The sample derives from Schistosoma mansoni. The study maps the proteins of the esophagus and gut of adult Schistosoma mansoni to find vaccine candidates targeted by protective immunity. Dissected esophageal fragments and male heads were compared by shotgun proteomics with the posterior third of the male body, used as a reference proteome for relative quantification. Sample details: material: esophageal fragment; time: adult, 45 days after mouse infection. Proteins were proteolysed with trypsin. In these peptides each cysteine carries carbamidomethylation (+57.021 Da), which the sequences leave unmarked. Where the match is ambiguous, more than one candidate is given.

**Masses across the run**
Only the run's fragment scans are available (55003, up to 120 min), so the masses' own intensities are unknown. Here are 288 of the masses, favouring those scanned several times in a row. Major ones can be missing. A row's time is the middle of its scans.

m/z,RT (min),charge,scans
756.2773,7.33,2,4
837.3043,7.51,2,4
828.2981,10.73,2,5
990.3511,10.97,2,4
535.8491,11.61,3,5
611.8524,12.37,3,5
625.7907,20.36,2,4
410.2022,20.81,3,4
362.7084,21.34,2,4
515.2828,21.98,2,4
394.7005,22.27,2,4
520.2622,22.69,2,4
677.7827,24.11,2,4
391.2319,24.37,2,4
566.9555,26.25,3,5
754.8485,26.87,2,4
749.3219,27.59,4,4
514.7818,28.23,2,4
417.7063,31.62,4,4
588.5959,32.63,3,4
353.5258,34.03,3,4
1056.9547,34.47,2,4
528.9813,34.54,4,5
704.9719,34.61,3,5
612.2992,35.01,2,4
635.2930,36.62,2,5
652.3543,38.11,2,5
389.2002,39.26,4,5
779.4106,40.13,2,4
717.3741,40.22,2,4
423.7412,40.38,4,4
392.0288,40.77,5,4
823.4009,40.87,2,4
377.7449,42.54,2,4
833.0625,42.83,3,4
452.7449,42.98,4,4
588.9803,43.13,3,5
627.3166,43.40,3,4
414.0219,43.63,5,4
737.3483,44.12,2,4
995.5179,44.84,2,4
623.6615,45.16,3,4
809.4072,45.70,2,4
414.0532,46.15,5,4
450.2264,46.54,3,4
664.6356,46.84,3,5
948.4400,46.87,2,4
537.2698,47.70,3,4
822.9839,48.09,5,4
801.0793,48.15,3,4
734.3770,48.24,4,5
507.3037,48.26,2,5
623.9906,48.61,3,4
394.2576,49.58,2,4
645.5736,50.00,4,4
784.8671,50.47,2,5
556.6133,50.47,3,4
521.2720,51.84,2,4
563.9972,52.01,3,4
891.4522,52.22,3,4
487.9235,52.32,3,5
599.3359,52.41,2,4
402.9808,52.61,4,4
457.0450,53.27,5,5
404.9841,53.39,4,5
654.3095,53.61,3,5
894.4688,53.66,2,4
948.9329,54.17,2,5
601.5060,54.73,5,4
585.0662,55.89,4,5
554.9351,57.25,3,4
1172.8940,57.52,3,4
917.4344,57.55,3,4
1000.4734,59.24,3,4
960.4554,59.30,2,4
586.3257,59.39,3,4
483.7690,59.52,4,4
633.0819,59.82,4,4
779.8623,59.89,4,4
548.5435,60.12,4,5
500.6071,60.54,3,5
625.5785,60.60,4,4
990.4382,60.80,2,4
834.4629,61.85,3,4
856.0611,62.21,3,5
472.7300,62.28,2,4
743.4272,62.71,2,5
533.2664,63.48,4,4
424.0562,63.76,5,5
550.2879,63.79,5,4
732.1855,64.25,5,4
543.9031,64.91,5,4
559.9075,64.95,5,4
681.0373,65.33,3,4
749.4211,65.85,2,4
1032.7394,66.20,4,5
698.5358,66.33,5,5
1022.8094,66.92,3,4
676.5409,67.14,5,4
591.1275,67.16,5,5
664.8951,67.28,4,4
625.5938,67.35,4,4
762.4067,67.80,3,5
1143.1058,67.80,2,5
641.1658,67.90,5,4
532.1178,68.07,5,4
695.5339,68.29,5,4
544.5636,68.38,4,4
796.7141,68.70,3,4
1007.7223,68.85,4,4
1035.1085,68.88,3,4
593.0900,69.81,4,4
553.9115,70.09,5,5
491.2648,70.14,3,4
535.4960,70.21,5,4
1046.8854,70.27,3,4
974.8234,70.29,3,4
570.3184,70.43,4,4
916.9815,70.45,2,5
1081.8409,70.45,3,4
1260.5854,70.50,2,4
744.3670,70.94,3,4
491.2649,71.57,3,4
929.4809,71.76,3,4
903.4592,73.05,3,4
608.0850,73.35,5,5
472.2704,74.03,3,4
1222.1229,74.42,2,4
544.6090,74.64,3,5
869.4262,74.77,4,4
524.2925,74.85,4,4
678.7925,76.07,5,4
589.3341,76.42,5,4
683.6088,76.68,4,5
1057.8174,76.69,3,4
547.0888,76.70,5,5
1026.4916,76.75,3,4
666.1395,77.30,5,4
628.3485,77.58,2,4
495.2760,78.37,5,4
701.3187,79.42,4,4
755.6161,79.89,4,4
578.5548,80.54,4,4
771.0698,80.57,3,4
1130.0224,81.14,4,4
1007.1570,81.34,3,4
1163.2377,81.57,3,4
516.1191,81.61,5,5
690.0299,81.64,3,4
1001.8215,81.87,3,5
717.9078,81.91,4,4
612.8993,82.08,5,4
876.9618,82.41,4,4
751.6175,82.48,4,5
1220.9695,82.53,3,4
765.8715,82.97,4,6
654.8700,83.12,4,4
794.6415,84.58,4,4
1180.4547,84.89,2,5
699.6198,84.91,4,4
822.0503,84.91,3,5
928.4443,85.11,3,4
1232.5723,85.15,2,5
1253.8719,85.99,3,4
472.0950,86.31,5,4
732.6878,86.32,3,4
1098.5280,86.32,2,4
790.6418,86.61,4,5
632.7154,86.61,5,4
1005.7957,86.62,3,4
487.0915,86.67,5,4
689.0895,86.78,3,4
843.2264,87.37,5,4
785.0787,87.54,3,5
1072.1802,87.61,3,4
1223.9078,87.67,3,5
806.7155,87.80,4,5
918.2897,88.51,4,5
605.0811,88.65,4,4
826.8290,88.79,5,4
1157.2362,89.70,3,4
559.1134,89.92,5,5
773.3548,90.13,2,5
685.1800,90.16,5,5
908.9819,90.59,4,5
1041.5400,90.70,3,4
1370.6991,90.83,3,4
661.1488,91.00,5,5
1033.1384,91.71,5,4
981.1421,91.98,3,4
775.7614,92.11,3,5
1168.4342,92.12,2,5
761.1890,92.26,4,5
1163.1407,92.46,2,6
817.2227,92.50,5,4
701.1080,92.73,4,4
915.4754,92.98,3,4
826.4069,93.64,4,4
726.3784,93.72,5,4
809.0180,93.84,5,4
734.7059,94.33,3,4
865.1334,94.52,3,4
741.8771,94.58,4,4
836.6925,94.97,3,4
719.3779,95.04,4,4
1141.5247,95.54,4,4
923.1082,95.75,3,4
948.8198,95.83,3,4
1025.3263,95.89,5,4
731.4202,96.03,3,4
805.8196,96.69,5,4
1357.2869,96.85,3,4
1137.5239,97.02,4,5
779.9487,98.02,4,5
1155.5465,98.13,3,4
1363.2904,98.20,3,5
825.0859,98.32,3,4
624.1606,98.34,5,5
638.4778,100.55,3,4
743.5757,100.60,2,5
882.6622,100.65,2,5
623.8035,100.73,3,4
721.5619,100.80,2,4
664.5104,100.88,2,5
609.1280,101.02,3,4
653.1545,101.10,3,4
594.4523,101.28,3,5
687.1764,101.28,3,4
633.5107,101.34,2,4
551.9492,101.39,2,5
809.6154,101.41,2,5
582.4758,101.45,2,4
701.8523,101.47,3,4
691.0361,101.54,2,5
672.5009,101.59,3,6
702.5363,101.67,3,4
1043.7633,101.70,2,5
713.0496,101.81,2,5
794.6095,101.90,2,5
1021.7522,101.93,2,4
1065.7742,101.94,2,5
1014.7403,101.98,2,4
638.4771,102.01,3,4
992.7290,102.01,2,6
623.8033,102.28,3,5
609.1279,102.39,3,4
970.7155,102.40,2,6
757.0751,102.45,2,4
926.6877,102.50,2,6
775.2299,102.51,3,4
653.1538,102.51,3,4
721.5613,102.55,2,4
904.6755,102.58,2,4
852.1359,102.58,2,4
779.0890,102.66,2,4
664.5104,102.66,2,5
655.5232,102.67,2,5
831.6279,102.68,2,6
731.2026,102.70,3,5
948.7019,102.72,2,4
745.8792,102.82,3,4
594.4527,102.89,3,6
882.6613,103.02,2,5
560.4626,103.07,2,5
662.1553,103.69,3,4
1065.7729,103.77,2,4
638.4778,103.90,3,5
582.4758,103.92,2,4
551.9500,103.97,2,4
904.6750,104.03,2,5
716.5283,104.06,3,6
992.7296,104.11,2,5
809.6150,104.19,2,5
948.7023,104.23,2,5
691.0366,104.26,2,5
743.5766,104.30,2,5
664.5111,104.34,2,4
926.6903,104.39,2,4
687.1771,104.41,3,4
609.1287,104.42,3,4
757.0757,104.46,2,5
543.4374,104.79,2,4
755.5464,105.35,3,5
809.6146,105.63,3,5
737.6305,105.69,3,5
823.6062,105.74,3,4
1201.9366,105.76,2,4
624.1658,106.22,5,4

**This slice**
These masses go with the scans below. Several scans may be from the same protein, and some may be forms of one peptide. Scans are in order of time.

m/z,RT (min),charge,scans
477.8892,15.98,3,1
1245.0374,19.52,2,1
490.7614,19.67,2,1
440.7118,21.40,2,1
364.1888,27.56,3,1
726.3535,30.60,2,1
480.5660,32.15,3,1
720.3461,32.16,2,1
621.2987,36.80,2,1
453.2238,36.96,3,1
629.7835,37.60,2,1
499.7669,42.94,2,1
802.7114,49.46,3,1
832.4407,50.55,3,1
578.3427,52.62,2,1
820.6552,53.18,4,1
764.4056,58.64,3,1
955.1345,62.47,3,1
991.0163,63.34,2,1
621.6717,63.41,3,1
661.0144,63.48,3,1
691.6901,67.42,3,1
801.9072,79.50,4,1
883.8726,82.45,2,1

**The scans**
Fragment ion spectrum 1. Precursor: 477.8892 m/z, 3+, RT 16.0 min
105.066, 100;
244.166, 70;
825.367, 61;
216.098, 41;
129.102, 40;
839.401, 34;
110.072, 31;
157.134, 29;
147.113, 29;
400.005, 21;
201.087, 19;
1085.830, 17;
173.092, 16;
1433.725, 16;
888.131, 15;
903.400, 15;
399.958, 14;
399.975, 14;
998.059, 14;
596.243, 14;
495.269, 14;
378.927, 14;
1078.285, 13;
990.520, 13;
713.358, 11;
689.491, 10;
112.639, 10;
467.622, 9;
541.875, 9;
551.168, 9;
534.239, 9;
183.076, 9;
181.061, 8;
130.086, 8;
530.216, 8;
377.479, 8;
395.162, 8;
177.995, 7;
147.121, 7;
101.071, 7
Suggested sequence: SQEAISSSM[Oxidation]HNPK
Certainty: probable
Source protein: Small integral membrane protein 12 (G4VJX3)
Peaks accounted for: 147.11 (y1+), 244.17 (y2+), 495.27 (y4+), 903.40 (y8+), 216.10 (b2+), 129.10 (y1-H2O+), 130.09 (y1-NH3+), 839.40 (y8-CH4SO+), 101.07 (Q immonium), 110.07 (H immonium)

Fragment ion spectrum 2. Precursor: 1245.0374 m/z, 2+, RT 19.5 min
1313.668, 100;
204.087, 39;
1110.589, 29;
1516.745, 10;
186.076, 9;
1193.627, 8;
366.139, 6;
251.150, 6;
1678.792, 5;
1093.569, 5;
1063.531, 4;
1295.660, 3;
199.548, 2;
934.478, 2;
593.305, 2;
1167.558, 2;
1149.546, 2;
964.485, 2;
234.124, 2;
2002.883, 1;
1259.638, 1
Suggested sequence: LHENVN[Glycan:HexNAc2Hex6]GSIK
Certainty: probable
Source protein: Signal peptidase complex catalytic subunit SEC11 (G4VN62)
Peaks accounted for: 251.15 (b2+), 593.31 (b5+), 964.49 (b9+), 186.08 (ox HexNAc-H2O), 204.09 (ox HexNAc), 366.14 (ox HexHexNAc), 1110.59 (Y0+), 1313.67 (Y1+), 1516.75 (Y2+), 1678.79 (Y3+), 2002.88 (Y5+)

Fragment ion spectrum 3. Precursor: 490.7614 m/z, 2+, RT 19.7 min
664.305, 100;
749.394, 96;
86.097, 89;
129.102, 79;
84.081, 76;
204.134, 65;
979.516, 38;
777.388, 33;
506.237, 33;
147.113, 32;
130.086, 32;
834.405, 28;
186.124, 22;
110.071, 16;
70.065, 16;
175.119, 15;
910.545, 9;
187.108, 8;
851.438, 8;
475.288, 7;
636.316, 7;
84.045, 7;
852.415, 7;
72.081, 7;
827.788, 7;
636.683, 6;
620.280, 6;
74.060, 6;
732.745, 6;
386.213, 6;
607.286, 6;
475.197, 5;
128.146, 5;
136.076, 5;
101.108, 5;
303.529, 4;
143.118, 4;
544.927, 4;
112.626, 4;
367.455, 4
Suggested sequence: YRADTGIGK
Certainty: secure
Source protein: Eukaryotic translation initiation factor 4C (G4VMA1)
Peaks accounted for: 147.11 (y1+), 204.13 (y2+), 475.29 (y5+), 506.24 (b4+), 607.29 (b5+), 664.31 (b6+), 777.39 (b7+), 834.41 (b8+), 129.10 (y1-H2O+), 130.09 (y1-NH3+), 186.12 (y2-H2O+), 187.11 (y2-NH3+), 749.39 (a7+), 74.06 (T immonium), 84.08 (K-NH3 immonium), 86.10 (L/I immonium), 101.11 (K immonium), 136.08 (Y immonium)

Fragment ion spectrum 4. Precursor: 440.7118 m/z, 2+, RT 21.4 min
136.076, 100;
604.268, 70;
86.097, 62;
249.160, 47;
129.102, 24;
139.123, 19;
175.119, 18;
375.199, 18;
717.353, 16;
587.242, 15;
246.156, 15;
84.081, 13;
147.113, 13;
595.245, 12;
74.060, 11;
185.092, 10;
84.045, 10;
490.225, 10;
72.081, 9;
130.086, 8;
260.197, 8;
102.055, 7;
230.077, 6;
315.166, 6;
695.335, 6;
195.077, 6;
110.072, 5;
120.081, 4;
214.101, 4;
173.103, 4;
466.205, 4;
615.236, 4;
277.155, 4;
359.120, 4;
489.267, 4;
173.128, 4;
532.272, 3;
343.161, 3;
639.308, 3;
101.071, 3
Suggested sequence: YLNDEAR
Certainty: secure
Source protein: Eukaryotic translation initiation factor 4C (G4VMA1)
Peaks accounted for: 175.12 (y1+), 246.16 (y2+), 375.20 (y3+), 490.23 (y4+), 604.27 (y5+), 717.35 (y6+), 277.16 (b2+), 587.24 (y5-NH3+), 249.16 (a2+), 230.08 (internal ND), 343.16 (internal LND), 359.12 (internal NDE), 84.05 (E-H2O immonium), 86.10 (L/I immonium), 102.06 (E immonium), 136.08 (Y immonium)

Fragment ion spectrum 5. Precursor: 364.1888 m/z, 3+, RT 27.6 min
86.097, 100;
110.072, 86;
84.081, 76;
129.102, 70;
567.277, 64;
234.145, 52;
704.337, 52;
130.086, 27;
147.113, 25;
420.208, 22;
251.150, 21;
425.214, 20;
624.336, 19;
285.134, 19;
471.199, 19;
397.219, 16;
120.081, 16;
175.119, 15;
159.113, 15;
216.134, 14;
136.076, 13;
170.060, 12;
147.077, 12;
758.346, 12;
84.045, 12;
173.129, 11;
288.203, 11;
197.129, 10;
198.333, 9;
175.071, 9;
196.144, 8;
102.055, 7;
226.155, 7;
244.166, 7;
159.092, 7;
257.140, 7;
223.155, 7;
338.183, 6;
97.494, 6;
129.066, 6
Suggested sequence: VSSLHFGESK
Certainty: secure
Source protein: Single-strand binding protein (A0A3Q0KRK1)
Peaks accounted for: 147.11 (y1+), 234.15 (y2+), 420.21 (y4+), 567.28 (y5+), 704.34 (y6+), 129.10 (y1-H2O+), 130.09 (y1-NH3+), 216.13 (y2-H2O+), 159.11 (a2+), 147.08 (internal SS-CO), 175.07 (internal SS), 223.16 (internal LH-CO), 251.15 (internal LH), 257.14 (internal HF-CO), 285.13 (internal HF), 338.18 (internal SLH), 425.21 (internal SSLH), 471.20 (internal HFGE), 84.05 (E-H2O immonium), 84.08 (K-NH3 immonium), 86.10 (L/I immonium), 102.06 (E immonium), 110.07 (H immonium), 120.08 (F immonium)

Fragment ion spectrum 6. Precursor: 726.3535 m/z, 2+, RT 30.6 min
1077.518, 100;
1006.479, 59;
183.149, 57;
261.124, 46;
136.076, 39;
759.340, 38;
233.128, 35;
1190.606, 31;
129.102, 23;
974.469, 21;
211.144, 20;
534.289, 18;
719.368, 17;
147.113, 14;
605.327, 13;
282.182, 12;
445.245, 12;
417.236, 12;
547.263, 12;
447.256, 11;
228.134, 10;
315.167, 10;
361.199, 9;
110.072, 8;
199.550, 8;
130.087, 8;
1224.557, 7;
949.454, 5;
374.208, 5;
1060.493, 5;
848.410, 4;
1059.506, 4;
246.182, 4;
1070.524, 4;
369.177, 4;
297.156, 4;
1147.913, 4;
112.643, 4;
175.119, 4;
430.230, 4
Suggested sequence: LNSYSKPDGEWR
Certainty: probable
Source protein: Single-strand binding protein (A0A3Q0KRK1)
Peaks accounted for: 175.12 (y1+), 361.20 (y2+), 547.26 (y4+), 759.34 (y6+), 974.47 (y8+), 1224.56 (y10+), 228.13 (b2+), 315.17 (b3+), 297.16 (b3-H2O+), 136.08 (Y immonium)

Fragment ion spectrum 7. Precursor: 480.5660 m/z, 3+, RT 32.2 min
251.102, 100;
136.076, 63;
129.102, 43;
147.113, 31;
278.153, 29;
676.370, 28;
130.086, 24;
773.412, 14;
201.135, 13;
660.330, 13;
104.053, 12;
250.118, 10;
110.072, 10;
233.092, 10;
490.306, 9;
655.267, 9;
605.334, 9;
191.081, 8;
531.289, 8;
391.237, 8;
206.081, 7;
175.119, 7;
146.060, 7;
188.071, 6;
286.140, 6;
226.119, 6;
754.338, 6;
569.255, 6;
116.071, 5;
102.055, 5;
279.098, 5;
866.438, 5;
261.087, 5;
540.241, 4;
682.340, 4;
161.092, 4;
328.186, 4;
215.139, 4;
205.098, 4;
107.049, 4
Suggested sequence: DYQDNKADVIMK
Certainty: secure
Source protein: Eukaryotic translation initiation factor 4C (G4VMA1)
Peaks accounted for: 147.11 (y1+), 278.15 (y2+), 391.24 (y3+), 490.31 (y4+), 605.33 (y5+), 676.37 (y6+), 279.10 (b2+), 129.10 (y1-H2O+), 130.09 (y1-NH3+), 261.09 (b2-H2O+), 251.10 (a2+), 286.14 (internal ADV), 328.19 (internal DVI), 104.05 (M immonium), 136.08 (Y immonium)

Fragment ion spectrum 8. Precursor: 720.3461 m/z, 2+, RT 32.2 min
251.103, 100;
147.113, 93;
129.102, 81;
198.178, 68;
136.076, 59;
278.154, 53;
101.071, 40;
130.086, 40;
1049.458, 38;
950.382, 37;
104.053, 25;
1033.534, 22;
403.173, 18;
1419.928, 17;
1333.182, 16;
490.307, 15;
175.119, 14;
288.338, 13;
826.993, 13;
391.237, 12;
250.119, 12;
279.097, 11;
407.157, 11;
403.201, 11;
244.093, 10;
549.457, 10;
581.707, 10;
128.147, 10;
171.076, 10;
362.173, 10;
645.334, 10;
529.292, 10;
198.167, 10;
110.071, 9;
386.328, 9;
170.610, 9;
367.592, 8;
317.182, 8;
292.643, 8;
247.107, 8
Same neutral mass as scan 7, at another charge and at about the same time. Recurring here: scan 7's b2+, y1+, y2+, y3+ and y4+.
Suggested sequence: DYQDNKADVIMK
Certainty: secure
Source protein: Eukaryotic translation initiation factor 4C (G4VMA1)
Peaks accounted for: 147.11 (y1+), 278.15 (y2+), 391.24 (y3+), 490.31 (y4+), 1033.53 (y9+), 279.10 (b2+), 407.16 (b3+), 950.38 (b8+), 1049.46 (b9+), 129.10 (y1-H2O+), 130.09 (y1-NH3+), 251.10 (a2+), 244.09 (internal QD), 101.07 (Q immonium), 104.05 (M immonium), 136.08 (Y immonium)

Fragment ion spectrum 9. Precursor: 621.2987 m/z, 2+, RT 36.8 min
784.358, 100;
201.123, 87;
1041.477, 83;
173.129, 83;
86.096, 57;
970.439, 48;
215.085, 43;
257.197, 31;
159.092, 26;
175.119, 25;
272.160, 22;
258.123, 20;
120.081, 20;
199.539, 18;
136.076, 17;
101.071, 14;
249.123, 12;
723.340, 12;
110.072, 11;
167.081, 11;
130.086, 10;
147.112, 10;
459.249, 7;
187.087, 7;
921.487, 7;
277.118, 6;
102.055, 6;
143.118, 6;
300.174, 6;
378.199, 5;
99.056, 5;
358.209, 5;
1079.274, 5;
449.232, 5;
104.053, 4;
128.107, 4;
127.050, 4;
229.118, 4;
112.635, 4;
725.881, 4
Suggested sequence: TVAWYSTNSGR
Certainty: probable
Source protein: Putative wd-repeat protein (A0A3Q0KGU6)
Peaks accounted for: 175.12 (y1+), 784.36 (y7+), 970.44 (y8+), 1041.48 (y9+), 201.12 (b2+), 272.16 (b3+), 173.13 (a2+), 258.12 (internal AW), 136.08 (Y immonium), 159.09 (W immonium)

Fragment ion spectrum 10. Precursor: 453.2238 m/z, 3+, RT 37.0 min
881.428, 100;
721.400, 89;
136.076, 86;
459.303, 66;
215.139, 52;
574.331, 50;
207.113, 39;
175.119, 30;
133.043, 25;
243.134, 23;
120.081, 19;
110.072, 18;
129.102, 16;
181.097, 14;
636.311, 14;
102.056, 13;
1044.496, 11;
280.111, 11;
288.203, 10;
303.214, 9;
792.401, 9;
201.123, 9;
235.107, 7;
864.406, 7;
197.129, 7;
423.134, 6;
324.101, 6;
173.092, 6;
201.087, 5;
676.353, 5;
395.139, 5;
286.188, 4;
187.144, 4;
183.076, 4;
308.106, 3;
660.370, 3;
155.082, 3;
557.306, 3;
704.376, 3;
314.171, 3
Suggested sequence: LEAYCFDGVKR
Certainty: secure
Source protein: Eukaryotic translation initiation factor 4C (G4VMA1)
Peaks accounted for: 175.12 (y1+), 303.21 (y2+), 459.30 (y4+), 574.33 (y5+), 721.40 (y6+), 881.43 (y7+), 1044.50 (y8+), 243.13 (b2+), 314.17 (b3+), 286.19 (y2-NH3+), 557.31 (y5-NH3+), 704.38 (y6-NH3+), 864.41 (y7-NH3+), 215.14 (a2+), 173.09 (internal EA-CO), 183.08 (internal EA-H2O), 201.09 (internal EA), 207.11 (internal AY-CO), 235.11 (internal AY), 280.11 (internal CF-CO), 308.11 (internal CF), 324.10 (internal YC), 395.14 (internal AYC), 423.13 (internal CFD), 102.06 (E immonium), 120.08 (F immonium), 133.04 (C(cam) immonium), 136.08 (Y immonium)

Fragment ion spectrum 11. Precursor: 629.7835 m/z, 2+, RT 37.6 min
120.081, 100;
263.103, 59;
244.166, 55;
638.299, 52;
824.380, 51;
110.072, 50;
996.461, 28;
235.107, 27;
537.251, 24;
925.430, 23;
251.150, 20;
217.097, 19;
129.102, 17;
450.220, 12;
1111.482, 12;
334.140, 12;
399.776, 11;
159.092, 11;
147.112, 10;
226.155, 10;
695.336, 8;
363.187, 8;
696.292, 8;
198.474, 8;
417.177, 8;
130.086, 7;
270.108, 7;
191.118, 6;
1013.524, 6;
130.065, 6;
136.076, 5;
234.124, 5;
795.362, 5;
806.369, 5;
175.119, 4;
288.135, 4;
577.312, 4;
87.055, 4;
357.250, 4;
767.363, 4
Suggested sequence: FDATWTSSSEK
Certainty: secure
Source protein: DUF2013 domain-containing protein (A0A3Q0KL88)
Peaks accounted for: 147.11 (y1+), 363.19 (y3+), 450.22 (y4+), 537.25 (y5+), 638.30 (y6+), 824.38 (y7+), 925.43 (y8+), 996.46 (y9+), 1111.48 (y10+), 263.10 (b2+), 334.14 (b3+), 129.10 (y1-H2O+), 130.09 (y1-NH3+), 806.37 (y7-H2O+), 417.18 (b4-H2O+), 235.11 (a2+), 288.14 (internal TW), 120.08 (F immonium), 159.09 (W immonium)

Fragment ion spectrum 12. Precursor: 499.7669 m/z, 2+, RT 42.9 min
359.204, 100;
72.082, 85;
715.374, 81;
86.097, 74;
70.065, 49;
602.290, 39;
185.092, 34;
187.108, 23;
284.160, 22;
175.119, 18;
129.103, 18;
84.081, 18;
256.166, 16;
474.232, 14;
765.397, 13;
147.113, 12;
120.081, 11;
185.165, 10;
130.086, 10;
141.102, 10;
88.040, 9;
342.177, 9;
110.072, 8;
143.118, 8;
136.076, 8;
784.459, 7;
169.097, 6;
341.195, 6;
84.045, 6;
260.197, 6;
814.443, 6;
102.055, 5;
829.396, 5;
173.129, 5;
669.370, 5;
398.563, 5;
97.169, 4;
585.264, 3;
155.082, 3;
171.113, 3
Suggested sequence: [Acetyl]-AAVIQDPSR
Certainty: secure
Source protein: Putative wd-repeat protein (A0A3Q0KGU6)
Peaks accounted for: 175.12 (y1+), 359.20 (y3+), 474.23 (y4+), 602.29 (y5+), 715.37 (y6+), 814.44 (y7+), 185.09 (b2+), 284.16 (b3+), 341.20 (y3-H2O+), 342.18 (y3-NH3+), 585.26 (y5-NH3+), 256.17 (a3+), 143.12 (internal AV-CO), 171.11 (internal AV), 70.07 (P immonium), 72.08 (V immonium), 84.05 (Q-NH3 immonium), 86.10 (L/I immonium), 88.04 (D immonium)

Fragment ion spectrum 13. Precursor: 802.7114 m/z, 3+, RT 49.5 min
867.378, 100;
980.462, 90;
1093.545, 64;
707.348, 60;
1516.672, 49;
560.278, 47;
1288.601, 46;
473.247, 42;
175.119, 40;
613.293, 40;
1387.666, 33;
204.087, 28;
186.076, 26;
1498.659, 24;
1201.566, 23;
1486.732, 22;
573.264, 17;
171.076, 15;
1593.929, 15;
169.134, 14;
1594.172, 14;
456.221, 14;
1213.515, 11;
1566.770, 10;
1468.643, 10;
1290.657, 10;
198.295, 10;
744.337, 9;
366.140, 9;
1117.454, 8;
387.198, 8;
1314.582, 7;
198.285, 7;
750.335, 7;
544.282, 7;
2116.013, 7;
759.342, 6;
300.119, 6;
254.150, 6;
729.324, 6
Suggested sequence: NSKNEPTECGPVLLCFSPSNR
Certainty: probable
Source protein: TIR domain-containing protein (A0A5K4F3K7)
Peaks accounted for: 175.12 (y1+), 473.25 (y4+), 560.28 (y5+), 707.35 (y6+), 867.38 (y7+), 980.46 (y8+), 1093.55 (y9+), 573.26 (b5+), 1117.45 (b10+), 456.22 (y4-NH3+), 254.15 (internal GPV)

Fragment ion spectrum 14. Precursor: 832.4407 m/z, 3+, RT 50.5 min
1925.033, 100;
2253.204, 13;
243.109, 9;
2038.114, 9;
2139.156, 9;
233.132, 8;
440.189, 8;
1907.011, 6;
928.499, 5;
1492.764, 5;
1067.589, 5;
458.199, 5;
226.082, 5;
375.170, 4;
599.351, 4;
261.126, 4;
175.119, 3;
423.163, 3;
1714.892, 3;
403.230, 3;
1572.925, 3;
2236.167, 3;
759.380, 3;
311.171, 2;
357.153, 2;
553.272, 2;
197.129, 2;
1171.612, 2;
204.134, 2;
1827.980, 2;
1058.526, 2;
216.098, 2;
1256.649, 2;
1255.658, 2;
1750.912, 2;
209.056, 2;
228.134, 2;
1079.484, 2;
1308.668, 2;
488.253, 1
Suggested sequence: NQNTIPIQSNITSRPLATNAWR
Certainty: probable
Source protein: TIR domain-containing protein (A0A5K4F3K7)
Peaks accounted for: 175.12 (y1+), 928.50 (y8+), 1714.89 (y15+), 1827.98 (y16+), 1925.03 (y17+), 2038.11 (y18+), 2139.16 (y19+), 2253.20 (y20+), 243.11 (b2+), 357.15 (b3+), 458.20 (b4+), 1255.66 (y11-NH3+), 1907.01 (y17-H2O+), 2236.17 (y20-NH3+), 226.08 (b2-NH3+), 440.19 (b4-H2O+), 553.27 (b5-H2O+), 216.10 (internal NT), 228.13 (internal NI)

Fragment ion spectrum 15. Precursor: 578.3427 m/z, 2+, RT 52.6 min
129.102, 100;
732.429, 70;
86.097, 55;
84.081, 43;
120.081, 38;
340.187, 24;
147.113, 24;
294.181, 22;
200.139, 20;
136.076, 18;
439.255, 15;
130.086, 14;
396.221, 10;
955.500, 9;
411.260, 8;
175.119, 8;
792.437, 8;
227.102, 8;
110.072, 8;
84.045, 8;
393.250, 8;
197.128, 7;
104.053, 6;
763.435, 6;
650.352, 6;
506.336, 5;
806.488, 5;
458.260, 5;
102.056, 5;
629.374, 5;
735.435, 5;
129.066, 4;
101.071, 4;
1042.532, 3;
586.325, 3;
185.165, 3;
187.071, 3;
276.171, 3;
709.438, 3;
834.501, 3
Suggested sequence: [Gln->pyro-Glu]-QIAKPELVFK
Certainty: secure
Source protein: Putative wd-repeat protein (A0A3Q0KGU6)
Peaks accounted for: 147.11 (y1+), 294.18 (y2+), 393.25 (y3+), 506.34 (y4+), 732.43 (y6+), 650.35 (b6+), 763.44 (b7+), 129.10 (y1-H2O+), 130.09 (y1-NH3+), 276.17 (y2-H2O+), 84.05 (a1+), 197.13 (a2+), 735.44 (a7+), 200.14 (internal AK), 227.10 (internal PE), 340.19 (internal PEL), 439.26 (internal PELV), 586.33 (internal PELVF), 84.08 (K-NH3 immonium), 86.10 (L/I immonium), 101.07 (Q immonium), 102.06 (E immonium), 120.08 (F immonium)

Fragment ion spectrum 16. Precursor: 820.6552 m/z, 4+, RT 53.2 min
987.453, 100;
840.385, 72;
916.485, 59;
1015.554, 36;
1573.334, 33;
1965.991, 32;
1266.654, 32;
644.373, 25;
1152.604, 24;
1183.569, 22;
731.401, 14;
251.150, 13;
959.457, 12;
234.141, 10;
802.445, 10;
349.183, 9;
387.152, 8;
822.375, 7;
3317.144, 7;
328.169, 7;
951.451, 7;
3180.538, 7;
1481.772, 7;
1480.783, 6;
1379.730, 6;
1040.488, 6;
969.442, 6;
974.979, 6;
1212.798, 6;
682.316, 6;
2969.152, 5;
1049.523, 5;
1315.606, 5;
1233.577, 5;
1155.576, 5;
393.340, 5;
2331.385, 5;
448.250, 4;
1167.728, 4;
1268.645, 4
Suggested sequence: HLTASGDTGFPVMPSSDVTLNHVNASPVVSSR
Certainty: secure
Source protein: TIR domain-containing protein (A0A5K4F3K7)
Peaks accounted for: 349.18 (y3+), 448.25 (y4+), 644.37 (y6+), 731.40 (y7+), 802.45 (y8+), 916.49 (y9+), 1015.55 (y10+), 1152.60 (y11+), 1266.65 (y12+), 1379.73 (y13+), 1480.78 (y14+), 1965.99 (y19+), 251.15 (b2+), 682.32 (b7+), 840.39 (b9+), 987.45 (b10+), 1183.57 (b12+), 974.98 (y19-NH3++), 822.38 (b9-H2O+), 969.44 (b10-H2O+), 959.46 (a10+), 1155.58 (a12+), 328.17 (internal PVM), 387.15 (internal PSSD)

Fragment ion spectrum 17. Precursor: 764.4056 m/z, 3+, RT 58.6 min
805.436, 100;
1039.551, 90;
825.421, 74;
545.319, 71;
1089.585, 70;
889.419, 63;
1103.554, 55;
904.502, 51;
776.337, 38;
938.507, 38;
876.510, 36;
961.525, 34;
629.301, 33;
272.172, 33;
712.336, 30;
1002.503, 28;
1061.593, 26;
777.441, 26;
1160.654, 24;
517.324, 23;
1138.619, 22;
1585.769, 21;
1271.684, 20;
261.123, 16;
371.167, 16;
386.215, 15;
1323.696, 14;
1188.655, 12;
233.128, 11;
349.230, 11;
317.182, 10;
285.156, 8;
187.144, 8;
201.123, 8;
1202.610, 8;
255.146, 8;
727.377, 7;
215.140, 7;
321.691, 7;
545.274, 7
Suggested sequence: ARGFIPYVGQVTIIM[Oxidation]NENPR
Certainty: secure
Source protein: Signal peptidase complex catalytic subunit SEC11 (G4VN62)
Peaks accounted for: 272.17 (y2+), 386.22 (y3+), 629.30 (y5+), 776.34 (y6+), 889.42 (y7+), 1002.50 (y8+), 1103.55 (y9+), 1202.61 (y10+), 825.42 (y14++), 545.32 (b5+), 321.69 (b6++), 805.44 (b7+), 904.50 (b8+), 961.53 (b9+), 1089.59 (b10+), 1188.66 (b11+), 255.15 (y2-NH3+), 712.34 (y6-CH4SO+), 938.51 (y8-CH4SO+), 1039.55 (y9-CH4SO+), 1138.62 (y10-CH4SO+), 1323.70 (y12-CH4SO+), 1271.68 (b12-H2O+), 517.32 (a5+), 777.44 (a7+), 876.51 (a8+), 1061.59 (a10+), 1160.65 (a11+), 187.14 (internal TI-CO), 201.12 (internal VT), 215.14 (internal TI), 233.13 (internal PY-CO), 261.12 (internal PY), 285.16 (internal VGQ), 545.27 (internal PYVGQ)

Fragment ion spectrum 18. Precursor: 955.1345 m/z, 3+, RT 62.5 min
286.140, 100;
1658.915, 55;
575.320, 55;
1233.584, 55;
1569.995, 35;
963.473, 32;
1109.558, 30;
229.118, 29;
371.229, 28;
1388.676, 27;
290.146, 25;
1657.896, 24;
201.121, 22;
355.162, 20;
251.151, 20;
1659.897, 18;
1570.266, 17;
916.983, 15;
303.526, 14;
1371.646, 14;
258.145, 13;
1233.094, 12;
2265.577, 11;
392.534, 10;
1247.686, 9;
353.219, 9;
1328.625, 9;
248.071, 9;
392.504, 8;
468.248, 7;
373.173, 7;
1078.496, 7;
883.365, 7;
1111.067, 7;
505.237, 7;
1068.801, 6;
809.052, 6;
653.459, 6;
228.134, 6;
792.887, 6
Suggested sequence: IDGLSCGVNDAIFIPGRDSIVTGSEDR
Certainty: probable
Source protein: Putative wd-repeat protein (A0A3Q0KGU6)
Peaks accounted for: 290.15 (y2+), 963.47 (y9+), 1078.50 (y10+), 1388.68 (y13+), 916.98 (y17++), 1109.56 (y21++), 1233.09 (y23++), 229.12 (b2+), 286.14 (b3+), 1371.65 (y13-NH3+), 468.25 (b5-H2O+), 201.12 (a2+), 258.15 (a3+), 248.07 (internal SC), 371.23 (internal IVTG), 373.17 (internal DGLS)

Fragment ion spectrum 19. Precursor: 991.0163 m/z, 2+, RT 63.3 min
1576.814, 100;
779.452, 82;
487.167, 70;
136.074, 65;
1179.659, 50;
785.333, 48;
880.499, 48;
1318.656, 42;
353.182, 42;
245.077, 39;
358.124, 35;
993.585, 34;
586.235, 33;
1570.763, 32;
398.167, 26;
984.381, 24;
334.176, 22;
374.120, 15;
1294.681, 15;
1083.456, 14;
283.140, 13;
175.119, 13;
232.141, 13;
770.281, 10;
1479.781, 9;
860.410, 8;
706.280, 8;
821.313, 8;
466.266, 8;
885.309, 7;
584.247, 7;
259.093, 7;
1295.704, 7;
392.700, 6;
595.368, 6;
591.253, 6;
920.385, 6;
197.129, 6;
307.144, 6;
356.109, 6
Suggested sequence: GLYAPGQDWLTPSHLIGR
Certainty: secure
Source protein: Signal peptidase complex catalytic subunit SEC11 (G4VN62)
Peaks accounted for: 175.12 (y1+), 232.14 (y2+), 595.37 (y5+), 779.45 (y7+), 880.50 (y8+), 993.59 (y9+), 1179.66 (y10+), 1294.68 (y11+), 1479.78 (y13+), 1576.81 (y14+), 334.18 (b3+), 283.14 (internal PGQ), 398.17 (internal PGQD), 584.25 (internal PGQDW), 136.07 (Y immonium)

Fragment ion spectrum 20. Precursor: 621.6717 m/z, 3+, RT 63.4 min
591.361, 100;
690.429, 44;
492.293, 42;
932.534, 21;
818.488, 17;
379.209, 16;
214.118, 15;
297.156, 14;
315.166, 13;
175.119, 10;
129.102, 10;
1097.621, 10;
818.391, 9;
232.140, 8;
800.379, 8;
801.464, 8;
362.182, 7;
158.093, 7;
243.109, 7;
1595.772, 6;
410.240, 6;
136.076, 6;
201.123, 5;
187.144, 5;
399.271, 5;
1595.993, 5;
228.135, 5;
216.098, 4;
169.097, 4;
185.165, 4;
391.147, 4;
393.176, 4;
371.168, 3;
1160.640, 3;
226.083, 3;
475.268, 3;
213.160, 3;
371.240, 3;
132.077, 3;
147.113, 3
Suggested sequence: VNTLSSTDINQVVLFGR
Certainty: secure
Source protein: Single-strand binding protein (A0A3Q0KRK1)
Peaks accounted for: 175.12 (y1+), 232.14 (y2+), 379.21 (y3+), 492.29 (y4+), 591.36 (y5+), 690.43 (y6+), 818.49 (y7+), 932.53 (y8+), 1160.64 (y10+), 214.12 (b2+), 315.17 (b3+), 818.39 (b8+), 158.09 (y1-NH3+), 362.18 (y3-NH3+), 475.27 (y4-NH3+), 801.46 (y7-NH3+), 297.16 (b3-H2O+), 410.24 (b4-H2O+), 800.38 (b8-H2O+), 185.17 (internal VL-CO), 201.12 (internal LS), 213.16 (internal VL), 216.10 (internal NT), 228.14 (internal IN), 243.11 (internal NQ), 391.15 (internal SSTD)

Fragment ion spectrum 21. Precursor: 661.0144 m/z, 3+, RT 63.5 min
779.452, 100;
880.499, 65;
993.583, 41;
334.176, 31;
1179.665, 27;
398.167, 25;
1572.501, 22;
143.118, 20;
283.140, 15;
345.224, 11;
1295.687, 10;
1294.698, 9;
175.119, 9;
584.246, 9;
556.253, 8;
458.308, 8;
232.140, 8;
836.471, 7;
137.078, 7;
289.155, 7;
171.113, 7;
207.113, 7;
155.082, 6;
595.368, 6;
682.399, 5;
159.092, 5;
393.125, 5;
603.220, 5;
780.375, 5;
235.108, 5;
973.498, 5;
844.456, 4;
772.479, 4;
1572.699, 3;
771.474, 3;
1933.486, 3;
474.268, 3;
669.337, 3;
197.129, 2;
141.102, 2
Same neutral mass as scan 19, at another charge and at about the same time. Shared peaks include that scan's y1+, y2+, y5+, y7+, y8+, y9+, y10+ and y11+.
Suggested sequence: GLYAPGQDWLTPSHLIGR
Certainty: secure
Source protein: Signal peptidase complex catalytic subunit SEC11 (G4VN62)
Peaks accounted for: 175.12 (y1+), 232.14 (y2+), 345.22 (y3+), 458.31 (y4+), 595.37 (y5+), 682.40 (y6+), 779.45 (y7+), 880.50 (y8+), 993.58 (y9+), 1179.67 (y10+), 1294.70 (y11+), 171.11 (b2+), 334.18 (b3+), 669.34 (b7-H2O+), 143.12 (a2+), 155.08 (internal PG), 207.11 (internal YA-CO), 235.11 (internal YA), 283.14 (internal PGQ), 398.17 (internal PGQD), 584.25 (internal PGQDW), 159.09 (W immonium)

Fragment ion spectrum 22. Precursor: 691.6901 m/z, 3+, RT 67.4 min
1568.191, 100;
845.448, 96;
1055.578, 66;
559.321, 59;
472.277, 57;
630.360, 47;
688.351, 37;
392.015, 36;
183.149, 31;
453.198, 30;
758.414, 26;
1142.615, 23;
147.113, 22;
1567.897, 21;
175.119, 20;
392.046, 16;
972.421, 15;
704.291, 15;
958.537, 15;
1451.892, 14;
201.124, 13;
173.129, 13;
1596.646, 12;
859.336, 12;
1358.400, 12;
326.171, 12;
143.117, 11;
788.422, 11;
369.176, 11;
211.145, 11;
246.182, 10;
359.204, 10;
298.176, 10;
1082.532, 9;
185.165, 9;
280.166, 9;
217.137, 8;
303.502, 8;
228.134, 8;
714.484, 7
Suggested sequence: INDTMEILSPLSQASLSPR at M+1
Certainty: favoured
Not ruled out: IN[Deamidated]DTMEILSPLSQASLSPR, outside chance
Source protein: DUF2013 domain-containing protein (A0A3Q0KL88)
Peaks accounted for, assuming the first: 175.12 (y1+), 359.20 (y3+), 559.32 (y5+), 280.17 (y5++), 630.36 (y6+), 758.41 (y7+), 845.45 (y8+), 958.54 (y9+), 1055.58 (y10+), 1142.62 (y11+), 228.13 (b2+), 704.29 (b6+), 173.13 (internal LS-CO), 183.15 (internal PL-CO), 201.12 (internal LS), 211.15 (internal PL), 298.18 (internal LSP)

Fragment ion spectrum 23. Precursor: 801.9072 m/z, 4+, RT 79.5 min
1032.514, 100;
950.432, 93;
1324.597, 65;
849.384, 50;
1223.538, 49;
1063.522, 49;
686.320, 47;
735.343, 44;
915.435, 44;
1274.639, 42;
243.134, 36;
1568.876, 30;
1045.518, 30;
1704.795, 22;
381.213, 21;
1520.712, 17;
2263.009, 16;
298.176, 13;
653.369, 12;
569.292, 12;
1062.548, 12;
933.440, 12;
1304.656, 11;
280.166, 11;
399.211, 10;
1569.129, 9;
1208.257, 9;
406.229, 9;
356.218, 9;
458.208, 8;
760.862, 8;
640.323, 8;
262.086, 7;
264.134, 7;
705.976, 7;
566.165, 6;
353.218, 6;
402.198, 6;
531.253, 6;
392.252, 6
Suggested sequence: DTGKFWPTVIELLPSPVTCITYSAESHR
Certainty: secure
Source protein: Putative wd-repeat protein (A0A3Q0KGU6)
Peaks accounted for: 399.21 (y3+), 686.32 (y6+), 849.38 (y7+), 950.43 (y8+), 1063.52 (y9+), 1223.54 (y10+), 1324.60 (y11+), 1520.71 (y13+), 760.86 (y13++), 1704.80 (y15+), 402.20 (b4+), 735.34 (b6+), 933.44 (b8+), 1032.51 (b9+), 1274.64 (b11+), 531.25 (b5-H2O+), 915.44 (b8-H2O+), 1062.55 (b19-H2O++), 243.13 (internal IE), 262.09 (internal TC), 280.17 (internal PTV-H2O), 298.18 (internal PTV), 356.22 (internal IEL), 381.21 (internal PSPV), 458.21 (internal PVTC)

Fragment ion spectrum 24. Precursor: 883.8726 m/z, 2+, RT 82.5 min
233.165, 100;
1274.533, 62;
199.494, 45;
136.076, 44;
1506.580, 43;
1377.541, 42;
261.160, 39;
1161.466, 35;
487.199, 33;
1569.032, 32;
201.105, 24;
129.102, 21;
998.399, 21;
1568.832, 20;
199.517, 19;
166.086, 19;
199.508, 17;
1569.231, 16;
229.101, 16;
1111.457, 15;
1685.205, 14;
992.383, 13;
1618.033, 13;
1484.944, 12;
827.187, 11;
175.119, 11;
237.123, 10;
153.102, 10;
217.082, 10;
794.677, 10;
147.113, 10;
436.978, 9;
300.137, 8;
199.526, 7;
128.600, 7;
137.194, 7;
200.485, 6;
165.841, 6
Suggested sequence: no confident match

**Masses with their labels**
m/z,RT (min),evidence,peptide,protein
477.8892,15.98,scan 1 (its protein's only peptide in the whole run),SQEAISSSM[Oxidation]HNPK,Small integral membrane protein 12 (G4VJX3) (rests on one peptide)
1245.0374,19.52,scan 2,LHENVN[Glycan:HexNAc2Hex6]GSIK,Signal peptidase complex catalytic subunit SEC11 (G4VN62)
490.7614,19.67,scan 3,YRADTGIGK,Eukaryotic translation initiation factor 4C (G4VMA1)
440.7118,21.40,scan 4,YLNDEAR,Eukaryotic translation initiation factor 4C (G4VMA1)
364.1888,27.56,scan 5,VSSLHFGESK,Single-strand binding protein (A0A3Q0KRK1)
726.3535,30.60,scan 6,LNSYSKPDGEWR,Single-strand binding protein (A0A3Q0KRK1)
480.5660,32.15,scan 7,DYQDNKADVIMK,Eukaryotic translation initiation factor 4C (G4VMA1)
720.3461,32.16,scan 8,DYQDNKADVIMK,Eukaryotic translation initiation factor 4C (G4VMA1)
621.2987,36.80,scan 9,TVAWYSTNSGR,Putative wd-repeat protein (A0A3Q0KGU6)
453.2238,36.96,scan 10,LEAYCFDGVKR,Eukaryotic translation initiation factor 4C (G4VMA1)
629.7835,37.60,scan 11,FDATWTSSSEK,DUF2013 domain-containing protein (A0A3Q0KL88)
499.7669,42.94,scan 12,[Acetyl]-AAVIQDPSR,Putative wd-repeat protein (A0A3Q0KGU6)
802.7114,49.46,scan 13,NSKNEPTECGPVLLCFSPSNR,TIR domain-containing protein (A0A5K4F3K7)
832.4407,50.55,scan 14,NQNTIPIQSNITSRPLATNAWR,TIR domain-containing protein (A0A5K4F3K7)
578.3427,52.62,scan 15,[Gln->pyro-Glu]-QIAKPELVFK,Putative wd-repeat protein (A0A3Q0KGU6)
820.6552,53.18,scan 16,HLTASGDTGFPVMPSSDVTLNHVNASPVVSSR,TIR domain-containing protein (A0A5K4F3K7)
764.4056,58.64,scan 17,ARGFIPYVGQVTIIM[Oxidation]NENPR,Signal peptidase complex catalytic subunit SEC11 (G4VN62)
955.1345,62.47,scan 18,IDGLSCGVNDAIFIPGRDSIVTGSEDR,Putative wd-repeat protein (A0A3Q0KGU6)
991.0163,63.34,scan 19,GLYAPGQDWLTPSHLIGR,Signal peptidase complex catalytic subunit SEC11 (G4VN62)
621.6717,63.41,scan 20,VNTLSSTDINQVVLFGR,Single-strand binding protein (A0A3Q0KRK1)
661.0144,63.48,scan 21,GLYAPGQDWLTPSHLIGR,Signal peptidase complex catalytic subunit SEC11 (G4VN62)
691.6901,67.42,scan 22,INDTMEILSPLSQASLSPR at M+1 (uncertain),DUF2013 domain-containing protein (A0A3Q0KL88)
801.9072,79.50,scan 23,DTGKFWPTVIELLPSPVTCITYSAESHR,Putative wd-repeat protein (A0A3Q0KGU6)
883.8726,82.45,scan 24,not assigned,-

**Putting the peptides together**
- Scans 2, 17, 19 and 21: 3 peptides of Signal peptidase complex catalytic subunit SEC11 (G4VN62). These scans cover residues 103-112 and 126-163 of its 183 residues.
- Scans 3, 4, 7, 8 and 10: 4 peptides of Eukaryotic translation initiation factor 4C (G4VMA1). These scans cover residues 47-57, 83-101 and 170-178 of its 186 residues.
- Scans 5, 6 and 20: 3 peptides of Single-strand binding protein (A0A3Q0KRK1). These scans cover residues 28-54 and 112-123 of its 171 residues.
- Scans 9, 12, 15, 18 and 23: 5 peptides of Putative wd-repeat protein (A0A3Q0KGU6). These scans cover residues 2-47, 56-83 and 138-148 of its 421 residues.
- Scans 11 and 22: 2 peptides of DUF2013 domain-containing protein (A0A3Q0KL88). These scans cover residues 499-509 and 635-653 of its 676 residues.
- Scans 13, 14 and 16: 3 peptides of TIR domain-containing protein (A0A5K4F3K7). These scans cover residues 42-62, 228-259 and 287-308 of its 420 residues.